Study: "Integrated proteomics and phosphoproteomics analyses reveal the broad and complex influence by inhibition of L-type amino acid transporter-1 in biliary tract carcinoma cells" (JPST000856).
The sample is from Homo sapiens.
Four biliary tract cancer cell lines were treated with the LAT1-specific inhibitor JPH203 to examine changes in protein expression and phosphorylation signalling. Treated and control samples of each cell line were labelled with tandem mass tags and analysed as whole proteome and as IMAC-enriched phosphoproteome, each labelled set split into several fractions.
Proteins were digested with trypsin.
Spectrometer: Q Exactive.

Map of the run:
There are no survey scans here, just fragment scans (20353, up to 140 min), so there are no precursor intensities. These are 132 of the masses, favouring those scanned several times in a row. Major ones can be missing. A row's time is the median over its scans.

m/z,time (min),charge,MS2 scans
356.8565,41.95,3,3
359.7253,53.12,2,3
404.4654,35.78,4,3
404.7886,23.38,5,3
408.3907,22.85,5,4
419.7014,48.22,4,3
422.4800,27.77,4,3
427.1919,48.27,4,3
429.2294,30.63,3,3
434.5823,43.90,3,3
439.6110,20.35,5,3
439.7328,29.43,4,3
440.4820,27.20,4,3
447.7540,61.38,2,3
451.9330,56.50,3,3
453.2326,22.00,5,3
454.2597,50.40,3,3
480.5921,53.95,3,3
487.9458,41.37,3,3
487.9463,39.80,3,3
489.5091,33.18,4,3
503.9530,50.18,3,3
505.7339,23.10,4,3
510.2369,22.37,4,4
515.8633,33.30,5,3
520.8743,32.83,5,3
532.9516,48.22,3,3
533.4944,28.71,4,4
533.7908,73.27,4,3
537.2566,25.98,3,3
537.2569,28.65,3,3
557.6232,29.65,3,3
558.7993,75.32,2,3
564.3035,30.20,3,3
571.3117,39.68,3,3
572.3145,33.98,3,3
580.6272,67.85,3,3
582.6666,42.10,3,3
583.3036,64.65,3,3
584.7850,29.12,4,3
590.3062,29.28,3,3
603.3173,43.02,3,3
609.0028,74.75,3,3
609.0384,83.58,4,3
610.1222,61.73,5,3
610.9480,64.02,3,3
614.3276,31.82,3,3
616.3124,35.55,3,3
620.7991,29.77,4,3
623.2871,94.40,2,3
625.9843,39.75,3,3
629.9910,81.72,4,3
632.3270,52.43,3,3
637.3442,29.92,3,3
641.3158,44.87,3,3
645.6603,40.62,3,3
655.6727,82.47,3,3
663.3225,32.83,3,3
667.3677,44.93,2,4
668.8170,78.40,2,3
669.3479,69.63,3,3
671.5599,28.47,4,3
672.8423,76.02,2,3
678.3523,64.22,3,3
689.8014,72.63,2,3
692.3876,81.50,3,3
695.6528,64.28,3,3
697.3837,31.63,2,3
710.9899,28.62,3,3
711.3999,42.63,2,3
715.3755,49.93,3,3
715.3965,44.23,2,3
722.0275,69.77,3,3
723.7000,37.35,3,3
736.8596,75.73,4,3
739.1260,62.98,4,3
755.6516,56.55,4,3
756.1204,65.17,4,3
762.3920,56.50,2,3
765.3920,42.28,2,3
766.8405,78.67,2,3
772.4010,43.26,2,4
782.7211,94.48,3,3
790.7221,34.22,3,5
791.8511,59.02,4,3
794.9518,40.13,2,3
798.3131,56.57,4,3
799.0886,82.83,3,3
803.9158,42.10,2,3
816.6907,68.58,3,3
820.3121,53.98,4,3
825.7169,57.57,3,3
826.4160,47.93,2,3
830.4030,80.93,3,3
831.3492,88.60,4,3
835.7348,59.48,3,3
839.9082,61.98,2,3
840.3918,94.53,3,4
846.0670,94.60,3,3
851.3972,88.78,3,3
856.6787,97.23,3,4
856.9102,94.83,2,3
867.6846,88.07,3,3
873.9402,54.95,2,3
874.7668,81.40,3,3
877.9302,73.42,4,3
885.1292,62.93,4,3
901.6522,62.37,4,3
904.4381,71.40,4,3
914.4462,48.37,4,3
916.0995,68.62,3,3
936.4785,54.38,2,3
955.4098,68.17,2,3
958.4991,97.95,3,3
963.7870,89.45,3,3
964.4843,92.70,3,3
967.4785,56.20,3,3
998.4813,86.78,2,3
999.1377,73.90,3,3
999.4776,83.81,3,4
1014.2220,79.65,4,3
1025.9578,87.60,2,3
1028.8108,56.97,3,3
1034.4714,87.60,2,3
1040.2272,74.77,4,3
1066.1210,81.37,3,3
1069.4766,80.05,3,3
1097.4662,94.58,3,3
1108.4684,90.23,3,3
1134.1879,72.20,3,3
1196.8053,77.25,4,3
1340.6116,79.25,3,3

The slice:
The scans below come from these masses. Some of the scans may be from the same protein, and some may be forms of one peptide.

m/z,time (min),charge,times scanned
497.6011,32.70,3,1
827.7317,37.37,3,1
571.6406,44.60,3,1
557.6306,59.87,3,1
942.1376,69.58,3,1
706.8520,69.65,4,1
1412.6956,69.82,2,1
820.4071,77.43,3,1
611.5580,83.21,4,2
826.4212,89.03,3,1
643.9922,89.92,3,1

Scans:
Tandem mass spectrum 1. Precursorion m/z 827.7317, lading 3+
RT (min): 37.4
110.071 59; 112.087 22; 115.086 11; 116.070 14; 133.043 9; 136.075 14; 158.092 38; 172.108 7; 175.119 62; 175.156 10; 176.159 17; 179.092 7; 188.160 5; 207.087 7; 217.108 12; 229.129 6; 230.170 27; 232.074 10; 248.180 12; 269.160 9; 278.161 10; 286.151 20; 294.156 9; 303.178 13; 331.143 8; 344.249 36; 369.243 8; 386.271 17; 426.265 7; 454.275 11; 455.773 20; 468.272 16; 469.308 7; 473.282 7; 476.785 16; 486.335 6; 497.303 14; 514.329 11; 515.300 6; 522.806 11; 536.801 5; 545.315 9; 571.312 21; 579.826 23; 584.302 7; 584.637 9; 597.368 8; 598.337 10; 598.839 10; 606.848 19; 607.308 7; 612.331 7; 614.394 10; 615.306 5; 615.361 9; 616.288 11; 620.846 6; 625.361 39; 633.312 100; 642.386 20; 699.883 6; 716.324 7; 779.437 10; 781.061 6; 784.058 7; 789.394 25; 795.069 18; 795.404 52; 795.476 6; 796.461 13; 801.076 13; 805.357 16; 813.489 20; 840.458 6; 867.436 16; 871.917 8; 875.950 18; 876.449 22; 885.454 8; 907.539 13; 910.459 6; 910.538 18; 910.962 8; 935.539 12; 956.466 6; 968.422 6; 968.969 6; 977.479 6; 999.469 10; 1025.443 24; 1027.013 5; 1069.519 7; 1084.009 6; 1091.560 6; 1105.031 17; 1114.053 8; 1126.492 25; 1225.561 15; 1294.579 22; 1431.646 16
Peak identities:
m/z 175.119: y1+
m/z 303.178: y3+
m/z 473.282: y5+
m/z 633.312: y6+
m/z 805.357: y8+
m/z 968.422: y9+
m/z 1025.443: y10+
m/z 1126.492: y11+
m/z 1225.561: y12+
m/z 386.271: b1+
m/z 514.329: b3+
m/z 642.386: b4+
m/z 796.461: b6+
m/z 476.785: b7++
m/z 545.315: b8++
m/z 158.092: y1-NH3+
m/z 229.129: y2-NH3+
m/z 286.151: y3-NH3+
m/z 616.288: y6-NH3+
m/z 1294.579: y13-H3PO4+
m/z 1431.646: y14-H3PO4+
m/z 716.324: y14-H3PO4++
m/z 999.469: y20-H3PO4++
m/z 426.265: b2-NH3+
m/z 497.303: b3-NH3+
m/z 625.361: b4-NH3+
m/z 779.437: b6-NH3+
m/z 935.539: b7-NH3+
m/z 468.272: b7-NH3++
m/z 536.801: b8-NH3++
m/z 579.826: b9-H3PO4++
m/z 875.950: b15-H3PO4++
m/z 1069.519: b19-H3PO4++
m/z 486.335: a3+
m/z 614.394: a4+
m/z 795.069: parent-H3PO4+++
m/z 232.074: internal C(cam)A
m/z 331.143: internal C(cam)AV
m/z 110.071: imm(H)
m/z 112.087: imm(R-NH3)
m/z 133.043: imm(C(cam))
m/z 136.075: imm(Y)
m/z 230.170: tag ion
m/z 876.449: b15-H3PO4++ 13C
Hits:
1) (tmt)-RGAQPGRHS(ph)VTGYGDC(cam)AVGAR | 0.99
From: LIM domain-containing protein ajuba (AJUBA, Q96IF1)

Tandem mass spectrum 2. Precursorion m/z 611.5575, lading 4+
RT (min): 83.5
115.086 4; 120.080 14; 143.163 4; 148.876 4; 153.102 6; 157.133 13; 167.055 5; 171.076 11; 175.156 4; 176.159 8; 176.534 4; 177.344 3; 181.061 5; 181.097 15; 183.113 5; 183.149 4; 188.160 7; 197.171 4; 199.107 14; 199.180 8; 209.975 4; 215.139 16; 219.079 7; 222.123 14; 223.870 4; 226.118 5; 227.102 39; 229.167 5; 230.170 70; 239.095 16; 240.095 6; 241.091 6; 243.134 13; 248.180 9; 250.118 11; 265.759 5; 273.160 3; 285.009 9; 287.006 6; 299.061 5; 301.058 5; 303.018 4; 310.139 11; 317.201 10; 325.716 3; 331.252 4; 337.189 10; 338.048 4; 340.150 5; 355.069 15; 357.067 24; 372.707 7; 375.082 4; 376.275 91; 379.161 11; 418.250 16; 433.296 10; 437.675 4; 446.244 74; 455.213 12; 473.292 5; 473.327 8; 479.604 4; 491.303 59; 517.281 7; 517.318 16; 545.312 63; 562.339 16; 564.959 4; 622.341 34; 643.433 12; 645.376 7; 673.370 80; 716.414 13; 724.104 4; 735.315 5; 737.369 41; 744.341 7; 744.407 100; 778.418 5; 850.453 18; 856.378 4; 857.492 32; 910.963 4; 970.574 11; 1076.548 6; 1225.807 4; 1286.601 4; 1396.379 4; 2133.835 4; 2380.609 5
Peak identities:
m/z 376.275: y1+
m/z 491.303: y2+
m/z 622.341: y3+
m/z 737.369: y4+
m/z 850.453: y5+
m/z 1076.548: y7+
m/z 317.201: b1+
m/z 446.244: b2+
m/z 545.312: b3+
m/z 673.370: b4+
m/z 744.407: b5+
m/z 857.492: b6+
m/z 970.574: b7+
m/z 473.292: y2-H2O+
m/z 418.250: a2+
m/z 517.318: a3+
m/z 645.376: a4+
m/z 716.414: a5+
m/z 199.107: internal PE-CO
m/z 215.139: internal IE-CO
m/z 227.102: internal PE
m/z 243.134: internal IE
m/z 455.213: internal PELD
m/z 230.170: tag ion
Hits:
1) (tmt)-SEVQAIIEST(ph)PELDMDK(tmt) | 0.65
2) (tmt)-SEVQAIIES(ph)TPELDMDK(tmt) | 0.30
These differ only in where the modification sits.
From: C-Jun-amino-terminal kinase-interacting protein 4 (SPAG9, O60271)

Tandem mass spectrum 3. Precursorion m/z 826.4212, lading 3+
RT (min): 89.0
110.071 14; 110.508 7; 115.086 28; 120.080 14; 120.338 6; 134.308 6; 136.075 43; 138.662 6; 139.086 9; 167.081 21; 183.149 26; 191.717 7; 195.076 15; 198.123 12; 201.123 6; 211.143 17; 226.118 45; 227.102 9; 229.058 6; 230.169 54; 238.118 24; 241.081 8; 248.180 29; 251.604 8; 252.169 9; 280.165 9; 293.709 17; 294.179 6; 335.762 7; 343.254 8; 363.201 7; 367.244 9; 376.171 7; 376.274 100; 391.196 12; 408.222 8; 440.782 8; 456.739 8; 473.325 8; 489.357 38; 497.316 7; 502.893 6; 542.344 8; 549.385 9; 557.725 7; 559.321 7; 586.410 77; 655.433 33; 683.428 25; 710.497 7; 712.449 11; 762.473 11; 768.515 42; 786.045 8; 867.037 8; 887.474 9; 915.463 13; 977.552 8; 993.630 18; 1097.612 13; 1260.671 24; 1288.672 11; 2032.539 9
Peak identities: no ion series assigned
Hits: none found

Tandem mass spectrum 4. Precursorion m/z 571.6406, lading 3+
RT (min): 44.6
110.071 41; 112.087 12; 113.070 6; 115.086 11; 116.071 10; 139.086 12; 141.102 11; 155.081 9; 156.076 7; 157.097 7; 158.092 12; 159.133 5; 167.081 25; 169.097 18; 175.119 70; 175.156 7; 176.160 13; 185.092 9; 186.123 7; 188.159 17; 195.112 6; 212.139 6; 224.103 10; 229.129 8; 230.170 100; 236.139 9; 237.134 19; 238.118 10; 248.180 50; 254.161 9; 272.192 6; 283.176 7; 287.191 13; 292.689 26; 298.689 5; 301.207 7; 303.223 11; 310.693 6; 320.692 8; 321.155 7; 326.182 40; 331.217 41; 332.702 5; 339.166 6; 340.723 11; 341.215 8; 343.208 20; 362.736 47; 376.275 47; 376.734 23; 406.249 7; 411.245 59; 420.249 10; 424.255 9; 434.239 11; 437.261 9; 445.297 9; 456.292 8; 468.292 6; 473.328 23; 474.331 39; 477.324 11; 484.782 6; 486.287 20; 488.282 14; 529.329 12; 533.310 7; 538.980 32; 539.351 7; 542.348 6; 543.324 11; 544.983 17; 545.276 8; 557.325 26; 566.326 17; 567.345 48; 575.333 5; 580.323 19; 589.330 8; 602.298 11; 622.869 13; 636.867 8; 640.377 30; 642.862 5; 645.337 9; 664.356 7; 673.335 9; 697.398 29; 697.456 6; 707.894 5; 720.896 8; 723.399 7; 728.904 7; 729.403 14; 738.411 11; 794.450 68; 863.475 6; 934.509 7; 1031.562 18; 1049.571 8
Peak identities:
m/z 175.119: y1+
m/z 343.208: y3+
m/z 456.292: y4+
m/z 543.324: y5+
m/z 640.377: y6+
m/z 320.692: y6++
m/z 697.398: y7+
m/z 794.450: y8+
m/z 331.217: b1+
m/z 292.689: b3++
m/z 341.215: b4++
m/z 376.734: b5++
m/z 158.092: y1-NH3+
m/z 229.129: y2-NH3+
m/z 326.182: y3-NH3+
m/z 863.475: y9-H3PO4+
m/z 934.509: y10-H3PO4+
m/z 1031.562: y11-H3PO4+
m/z 642.862: y13-H3PO4++
m/z 567.345: b3-NH3+
m/z 332.702: b4-NH3++
m/z 411.245: b6-H3PO4++
m/z 488.282: b8-H3PO4++
m/z 580.323: b10-H3PO4++
m/z 636.867: b11-H3PO4++
m/z 303.223: a1+
m/z 538.980: parent-H3PO4+++
m/z 339.166: internal PGPS
m/z 112.087: imm(R-NH3)
m/z 230.170: tag ion
Hits:
1) (tmt)-TPRPAS(ph)PGPSLPAR | 0.99
From: MICAL-like protein 2 (MICALL2, Q8IY33)

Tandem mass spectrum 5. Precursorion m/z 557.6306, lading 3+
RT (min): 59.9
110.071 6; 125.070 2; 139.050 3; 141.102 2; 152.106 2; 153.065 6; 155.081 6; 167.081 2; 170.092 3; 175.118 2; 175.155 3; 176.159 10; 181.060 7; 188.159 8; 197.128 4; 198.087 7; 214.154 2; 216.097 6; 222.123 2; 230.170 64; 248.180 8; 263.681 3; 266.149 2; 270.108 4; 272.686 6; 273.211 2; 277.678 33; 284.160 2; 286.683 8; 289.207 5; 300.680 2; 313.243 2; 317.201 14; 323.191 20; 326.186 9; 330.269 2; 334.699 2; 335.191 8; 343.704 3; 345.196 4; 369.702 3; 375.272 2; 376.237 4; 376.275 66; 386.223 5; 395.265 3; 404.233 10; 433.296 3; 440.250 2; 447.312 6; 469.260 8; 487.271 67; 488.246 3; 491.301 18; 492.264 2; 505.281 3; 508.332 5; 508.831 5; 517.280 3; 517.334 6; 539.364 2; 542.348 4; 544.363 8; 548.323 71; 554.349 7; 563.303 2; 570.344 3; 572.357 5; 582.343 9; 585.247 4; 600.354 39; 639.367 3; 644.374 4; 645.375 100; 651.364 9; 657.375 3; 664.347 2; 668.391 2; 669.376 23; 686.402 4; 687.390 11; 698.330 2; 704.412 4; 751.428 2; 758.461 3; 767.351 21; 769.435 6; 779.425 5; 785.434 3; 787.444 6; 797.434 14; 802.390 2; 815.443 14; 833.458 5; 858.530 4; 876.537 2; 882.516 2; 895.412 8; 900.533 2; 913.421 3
Peak identities:
m/z 376.275: y1+
m/z 491.301: y2+
m/z 548.323: y3+
m/z 645.375: y4+
m/z 323.191: y4++
m/z 758.461: y5+
m/z 317.201: b1+
m/z 404.233: b2+
m/z 585.247: b3+
m/z 698.330: b4+
m/z 913.421: b6+
m/z 266.149: y3-NH3++
m/z 386.223: b2-H2O+
m/z 600.354: b4-H3PO4+
m/z 687.390: b5-H3PO4+
m/z 767.351: b5-H2O+
m/z 815.443: b6-H3PO4+
m/z 895.412: b6-H2O+
m/z 289.207: a1+
m/z 376.237: a2+
m/z 155.081: internal PG
m/z 198.087: internal SQ-H2O
m/z 216.097: internal SQ
m/z 270.108: internal PGD
m/z 230.170: tag ion
Hits:
1) (tmt)-SST(ph)LSQLPGDK(tmt) | 0.90
From: C-Jun-amino-terminal kinase-interacting protein 4 (SPAG9, O60271)

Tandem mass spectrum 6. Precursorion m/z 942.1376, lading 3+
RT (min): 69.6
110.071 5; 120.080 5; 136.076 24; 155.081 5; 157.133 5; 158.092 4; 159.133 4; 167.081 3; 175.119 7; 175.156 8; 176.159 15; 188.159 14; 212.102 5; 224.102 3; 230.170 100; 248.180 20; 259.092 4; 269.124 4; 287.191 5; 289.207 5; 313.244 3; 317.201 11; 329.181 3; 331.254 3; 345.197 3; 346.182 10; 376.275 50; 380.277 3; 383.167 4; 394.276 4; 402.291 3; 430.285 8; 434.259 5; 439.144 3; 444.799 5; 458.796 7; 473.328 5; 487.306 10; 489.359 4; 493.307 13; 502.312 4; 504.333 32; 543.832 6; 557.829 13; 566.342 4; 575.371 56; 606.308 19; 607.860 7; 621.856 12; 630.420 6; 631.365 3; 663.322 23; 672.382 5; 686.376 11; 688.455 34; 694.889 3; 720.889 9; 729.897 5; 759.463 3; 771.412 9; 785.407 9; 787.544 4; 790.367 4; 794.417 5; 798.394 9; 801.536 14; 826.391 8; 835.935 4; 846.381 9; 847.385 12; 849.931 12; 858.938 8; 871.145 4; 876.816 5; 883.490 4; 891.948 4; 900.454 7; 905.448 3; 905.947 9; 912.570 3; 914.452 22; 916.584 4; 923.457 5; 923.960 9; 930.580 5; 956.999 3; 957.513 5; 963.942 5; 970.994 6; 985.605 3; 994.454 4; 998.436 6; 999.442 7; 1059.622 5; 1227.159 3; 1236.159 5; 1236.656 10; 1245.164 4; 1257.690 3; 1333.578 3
Peak identities:
m/z 376.275: y1+
m/z 504.333: y2+
m/z 575.371: y3+
m/z 688.455: y4+
m/z 801.536: y5+
m/z 930.580: y6+
m/z 1059.622: y7+
m/z 317.201: b1+
m/z 430.285: b2+
m/z 787.544: b3+
m/z 394.276: b3++
m/z 916.584: b4+
m/z 458.796: b4++
m/z 487.306: y2-NH3+
m/z 912.570: y6-H2O+
m/z 1257.690: y9-H3PO4+
m/z 985.605: b5-H3PO4+
m/z 493.307: b5-H3PO4++
m/z 557.829: b6-H3PO4++
m/z 621.856: b7-H3PO4++
m/z 686.376: b8-H3PO4++
m/z 289.207: a1+
m/z 402.291: a2+
m/z 230.170: tag ion
Hits:
1) (tmt)-SLK(tmt)ES(ph)EQES(ph)EEEILAQK(tmt) | 0.99
From: HIRA-interacting protein 3 (HIRIP3, Q9BW71)

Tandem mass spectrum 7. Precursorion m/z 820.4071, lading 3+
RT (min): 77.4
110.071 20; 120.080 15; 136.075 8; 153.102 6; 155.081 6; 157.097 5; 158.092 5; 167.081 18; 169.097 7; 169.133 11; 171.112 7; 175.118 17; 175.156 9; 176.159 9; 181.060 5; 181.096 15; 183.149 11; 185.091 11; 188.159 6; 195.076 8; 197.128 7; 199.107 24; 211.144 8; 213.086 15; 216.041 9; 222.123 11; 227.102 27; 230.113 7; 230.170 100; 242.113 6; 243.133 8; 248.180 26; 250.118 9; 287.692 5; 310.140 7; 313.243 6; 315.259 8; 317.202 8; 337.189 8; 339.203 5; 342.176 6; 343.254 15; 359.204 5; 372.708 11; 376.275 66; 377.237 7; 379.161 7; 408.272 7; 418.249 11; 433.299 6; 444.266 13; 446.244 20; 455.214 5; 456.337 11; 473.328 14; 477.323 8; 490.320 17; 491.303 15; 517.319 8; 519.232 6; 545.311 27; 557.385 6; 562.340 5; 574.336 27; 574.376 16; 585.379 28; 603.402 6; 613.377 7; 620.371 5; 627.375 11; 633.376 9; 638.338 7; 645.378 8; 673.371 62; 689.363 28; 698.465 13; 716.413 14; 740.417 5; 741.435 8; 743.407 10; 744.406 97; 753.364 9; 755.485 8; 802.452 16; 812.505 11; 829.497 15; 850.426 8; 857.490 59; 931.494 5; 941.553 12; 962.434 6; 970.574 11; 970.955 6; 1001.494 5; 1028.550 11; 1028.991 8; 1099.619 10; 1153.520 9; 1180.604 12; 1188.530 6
Peak identities:
m/z 376.275: y1+
m/z 491.303: y2+
m/z 638.338: y3+
m/z 753.364: y4+
m/z 317.202: b1+
m/z 446.244: b2+
m/z 545.311: b3+
m/z 673.371: b4+
m/z 744.406: b5+
m/z 857.490: b6+
m/z 970.574: b7+
m/z 1099.619: b8+
m/z 574.336: y3-CH4SO+
m/z 689.363: y4-CH4SO+
m/z 802.452: y5-CH4SO+
m/z 931.494: y6-CH4SO+
m/z 1028.550: y7-CH4SO+
m/z 418.249: a2+
m/z 517.319: a3+
m/z 645.378: a4+
m/z 716.413: a5+
m/z 829.497: a6+
m/z 455.214: internal PELD
m/z 230.170: tag ion
Hits:
1) (tmt)-SEVQAIIEST(ph)PELDM(ox)DK(tmt) | 0.80
2) (tmt)-SEVQAIIES(ph)TPELDM(ox)DK(tmt) | 0.20
These differ only in where the modification sits.
From: C-Jun-amino-terminal kinase-interacting protein 4 (SPAG9, O60271)

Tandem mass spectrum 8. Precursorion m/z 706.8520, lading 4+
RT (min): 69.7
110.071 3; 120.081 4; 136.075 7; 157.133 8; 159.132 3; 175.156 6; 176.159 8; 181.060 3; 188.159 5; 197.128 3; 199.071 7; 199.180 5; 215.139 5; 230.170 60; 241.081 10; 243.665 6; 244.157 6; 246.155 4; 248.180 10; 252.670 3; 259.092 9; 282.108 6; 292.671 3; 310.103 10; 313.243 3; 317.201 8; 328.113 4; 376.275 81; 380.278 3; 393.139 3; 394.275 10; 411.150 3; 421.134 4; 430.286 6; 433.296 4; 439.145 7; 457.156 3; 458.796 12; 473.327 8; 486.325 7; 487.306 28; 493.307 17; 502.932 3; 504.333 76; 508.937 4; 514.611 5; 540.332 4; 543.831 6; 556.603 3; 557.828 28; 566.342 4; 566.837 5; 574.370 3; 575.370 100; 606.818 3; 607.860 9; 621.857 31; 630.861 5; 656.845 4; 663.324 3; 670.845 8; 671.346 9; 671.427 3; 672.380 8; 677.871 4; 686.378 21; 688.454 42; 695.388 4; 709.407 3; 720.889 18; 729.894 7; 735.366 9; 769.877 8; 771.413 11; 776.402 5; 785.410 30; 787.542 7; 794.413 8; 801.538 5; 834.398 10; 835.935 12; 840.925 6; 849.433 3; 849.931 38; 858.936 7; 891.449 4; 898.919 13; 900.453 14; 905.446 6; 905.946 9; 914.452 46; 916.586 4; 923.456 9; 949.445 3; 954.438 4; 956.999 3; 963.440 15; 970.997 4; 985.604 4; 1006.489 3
The same neutral mass as scan 6, in a different charge state and at about the same time. The peaks in common include that scan's b3++, b4+, b4++, y1+, y2+, y3+, y4+ and y5+.
Peak identities:
m/z 376.275: y1+
m/z 504.333: y2+
m/z 252.670: y2++
m/z 575.370: y3+
m/z 688.454: y4+
m/z 801.538: y5+
m/z 317.201: b1+
m/z 430.286: b2+
m/z 787.542: b3+
m/z 394.275: b3++
m/z 916.586: b4+
m/z 458.796: b4++
m/z 606.818: b6++
m/z 670.845: b7++
m/z 735.366: b8++
m/z 486.325: y2-H2O+
m/z 487.306: y2-NH3+
m/z 244.157: y2-NH3++
m/z 671.427: y4-NH3+
m/z 985.604: b5-H3PO4+
m/z 493.307: b5-H3PO4++
m/z 557.828: b6-H3PO4++
m/z 621.857: b7-H3PO4++
m/z 686.378: b8-H3PO4++
m/z 769.877: b9-H3PO4++
m/z 834.398: b10-H3PO4++
m/z 898.919: b11-H3PO4++
m/z 963.440: b12-H3PO4++
m/z 241.081: internal EE-H2O
m/z 259.092: internal EE
m/z 230.170: tag ion
m/z 671.346: b7++ 13C
Hits:
1) (tmt)-SLK(tmt)ES(ph)EQES(ph)EEEILAQK(tmt) | 0.99
From: HIRA-interacting protein 3 (HIRIP3, Q9BW71)

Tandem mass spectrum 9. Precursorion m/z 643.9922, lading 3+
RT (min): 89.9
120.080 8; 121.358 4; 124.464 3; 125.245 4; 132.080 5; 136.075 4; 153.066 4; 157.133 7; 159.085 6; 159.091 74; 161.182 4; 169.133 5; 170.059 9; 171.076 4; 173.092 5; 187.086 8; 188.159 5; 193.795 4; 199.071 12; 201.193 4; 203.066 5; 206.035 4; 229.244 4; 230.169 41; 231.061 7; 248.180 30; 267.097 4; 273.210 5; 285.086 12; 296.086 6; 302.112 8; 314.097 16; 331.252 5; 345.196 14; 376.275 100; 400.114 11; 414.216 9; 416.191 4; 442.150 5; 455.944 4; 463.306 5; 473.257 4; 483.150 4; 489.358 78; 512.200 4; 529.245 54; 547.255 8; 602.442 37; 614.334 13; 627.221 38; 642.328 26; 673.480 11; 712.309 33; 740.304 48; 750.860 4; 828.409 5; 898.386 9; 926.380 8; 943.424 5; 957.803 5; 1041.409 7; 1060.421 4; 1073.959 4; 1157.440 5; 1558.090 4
Peak identities:
m/z 376.275: y1+
m/z 489.358: y2+
m/z 602.442: y3+
m/z 673.480: y4+
m/z 345.196: b1+
m/z 627.221: b3+
m/z 740.304: b4+
m/z 926.380: b5+
m/z 1041.409: b6+
m/z 414.216: b2-H3PO4+
m/z 529.245: b3-H3PO4+
m/z 642.328: b4-H3PO4+
m/z 828.409: b5-H3PO4+
m/z 712.309: a4+
m/z 898.386: a5+
m/z 173.092: internal TA
m/z 203.066: internal DD-CO
m/z 231.061: internal DD
m/z 302.112: internal WD
m/z 159.091: imm(W)
m/z 230.169: tag ion
Hits:
1) (tmt)-DS(ph)DIWDDTALIK(tmt) | 0.99
From: Survival motor neuron protein (SMN1, Q16637)

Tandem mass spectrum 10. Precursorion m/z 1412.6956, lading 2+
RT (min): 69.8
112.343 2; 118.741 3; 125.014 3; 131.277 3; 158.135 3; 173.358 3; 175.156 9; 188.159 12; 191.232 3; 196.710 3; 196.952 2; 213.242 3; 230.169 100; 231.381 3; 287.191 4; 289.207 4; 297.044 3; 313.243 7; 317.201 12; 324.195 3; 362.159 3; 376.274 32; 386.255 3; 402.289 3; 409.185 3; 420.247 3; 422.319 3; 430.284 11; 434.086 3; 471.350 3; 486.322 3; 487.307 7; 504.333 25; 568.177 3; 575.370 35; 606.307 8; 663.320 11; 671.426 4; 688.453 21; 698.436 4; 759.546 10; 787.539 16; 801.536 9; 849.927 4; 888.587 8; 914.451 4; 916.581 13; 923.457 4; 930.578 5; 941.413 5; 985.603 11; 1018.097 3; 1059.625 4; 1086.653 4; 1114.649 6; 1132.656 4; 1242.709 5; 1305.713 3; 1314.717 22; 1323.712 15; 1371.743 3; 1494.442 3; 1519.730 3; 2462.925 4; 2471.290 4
The same neutral mass as scan 8, at another charge and at about the same time. Shared peaks include scan 8's b2+, b3+, b4+, y1+, y2+, y3+, y4+ and y5+.
Peak identities:
m/z 376.274: y1+
m/z 504.333: y2+
m/z 575.370: y3+
m/z 688.453: y4+
m/z 801.536: y5+
m/z 930.578: y6+
m/z 1059.625: y7+
m/z 317.201: b1+
m/z 430.284: b2+
m/z 787.539: b3+
m/z 916.581: b4+
m/z 486.322: y2-H2O+
m/z 487.307: y2-NH3+
m/z 671.426: y4-NH3+
m/z 985.603: b5-H3PO4+
m/z 1114.649: b6-H3PO4+
m/z 1242.709: b7-H3PO4+
m/z 1371.743: b8-H3PO4+
m/z 289.207: a1+
m/z 402.289: a2+
m/z 759.546: a3+
m/z 888.587: a4+
m/z 297.044: internal ES(ph)
m/z 471.350: internal LK(tmt)
m/z 230.169: tag ion
Hits:
1) (tmt)-SLK(tmt)ES(ph)EQES(ph)EEEILAQK(tmt) | 0.99
From: HIRA-interacting protein 3 (HIRIP3, Q9BW71)

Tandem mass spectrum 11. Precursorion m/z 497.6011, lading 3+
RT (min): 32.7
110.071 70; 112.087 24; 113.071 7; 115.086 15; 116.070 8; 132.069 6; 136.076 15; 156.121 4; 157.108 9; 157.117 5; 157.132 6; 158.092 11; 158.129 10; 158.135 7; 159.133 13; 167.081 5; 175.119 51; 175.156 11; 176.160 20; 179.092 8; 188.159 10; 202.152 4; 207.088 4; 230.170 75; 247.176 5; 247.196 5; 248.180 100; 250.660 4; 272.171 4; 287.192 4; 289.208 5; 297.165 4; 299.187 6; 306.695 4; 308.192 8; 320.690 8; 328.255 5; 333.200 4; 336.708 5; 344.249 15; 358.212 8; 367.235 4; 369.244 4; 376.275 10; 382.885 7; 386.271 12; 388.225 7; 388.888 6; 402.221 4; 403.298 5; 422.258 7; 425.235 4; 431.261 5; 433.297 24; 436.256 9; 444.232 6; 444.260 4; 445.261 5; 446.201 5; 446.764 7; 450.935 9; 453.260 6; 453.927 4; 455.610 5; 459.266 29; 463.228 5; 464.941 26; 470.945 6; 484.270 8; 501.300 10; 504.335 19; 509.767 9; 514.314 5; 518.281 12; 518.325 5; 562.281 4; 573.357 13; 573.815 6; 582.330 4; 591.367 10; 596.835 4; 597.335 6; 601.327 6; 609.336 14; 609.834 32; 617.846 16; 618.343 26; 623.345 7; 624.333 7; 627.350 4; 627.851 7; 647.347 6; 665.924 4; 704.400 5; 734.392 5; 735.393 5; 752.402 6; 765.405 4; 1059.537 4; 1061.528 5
Peak identities:
m/z 376.275: y1+
m/z 433.297: y2+
m/z 504.335: y3+
m/z 386.271: b1+
m/z 501.300: b2+
m/z 573.357: y4-H3PO4+
m/z 446.764: y6-H3PO4++
m/z 484.270: b2-NH3+
m/z 320.690: b3-NH3++
m/z 402.221: b4-NH3++
m/z 464.941: parent-H3PO4+++
m/z 112.087: imm(R-NH3)
m/z 136.076: imm(Y)
m/z 230.170: tag ion
Hits:
1) (tmt)-RDRYS(ph)AGK(tmt) | 0.55
2) (tmt)-RDRY(ph)SAGK(tmt) | 0.35
3) another sequence or form | 0.10
These differ only in where the modification sits.
From: Probable ATP-dependent RNA helicase DDX5 (DDX5, P17844)

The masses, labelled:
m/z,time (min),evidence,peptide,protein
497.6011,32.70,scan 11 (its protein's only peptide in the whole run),(tmt)-RDRYS(ph)AGK(tmt) (site uncertain),DDX5 (rests on one peptide)
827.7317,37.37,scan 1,(tmt)-RGAQPGRHS(ph)VTGYGDC(cam)AVGAR,AJUBA
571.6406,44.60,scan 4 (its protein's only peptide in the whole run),(tmt)-TPRPAS(ph)PGPSLPAR,MICALL2 (rests on one peptide)
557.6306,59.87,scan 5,(tmt)-SST(ph)LSQLPGDK(tmt),SPAG9
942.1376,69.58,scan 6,(tmt)-SLK(tmt)ES(ph)EQES(ph)EEEILAQK(tmt),HIRIP3
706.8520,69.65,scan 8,(tmt)-SLK(tmt)ES(ph)EQES(ph)EEEILAQK(tmt),HIRIP3
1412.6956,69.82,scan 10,(tmt)-SLK(tmt)ES(ph)EQES(ph)EEEILAQK(tmt),HIRIP3
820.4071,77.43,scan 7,(tmt)-SEVQAIIEST(ph)PELDM(ox)DK(tmt) (site uncertain),SPAG9
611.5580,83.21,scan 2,(tmt)-SEVQAIIEST(ph)PELDMDK(tmt) (site uncertain),SPAG9
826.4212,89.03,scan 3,not assigned,-
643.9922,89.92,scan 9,(tmt)-DS(ph)DIWDDTALIK(tmt),SMN1

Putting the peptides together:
- Scans 2, 5 and 7: 2 peptides of C-Jun-amino-terminal kinase-interacting protein 4 (SPAG9, O60271). These scans cover residues 339-355 and 593-603 of its 1321 residues.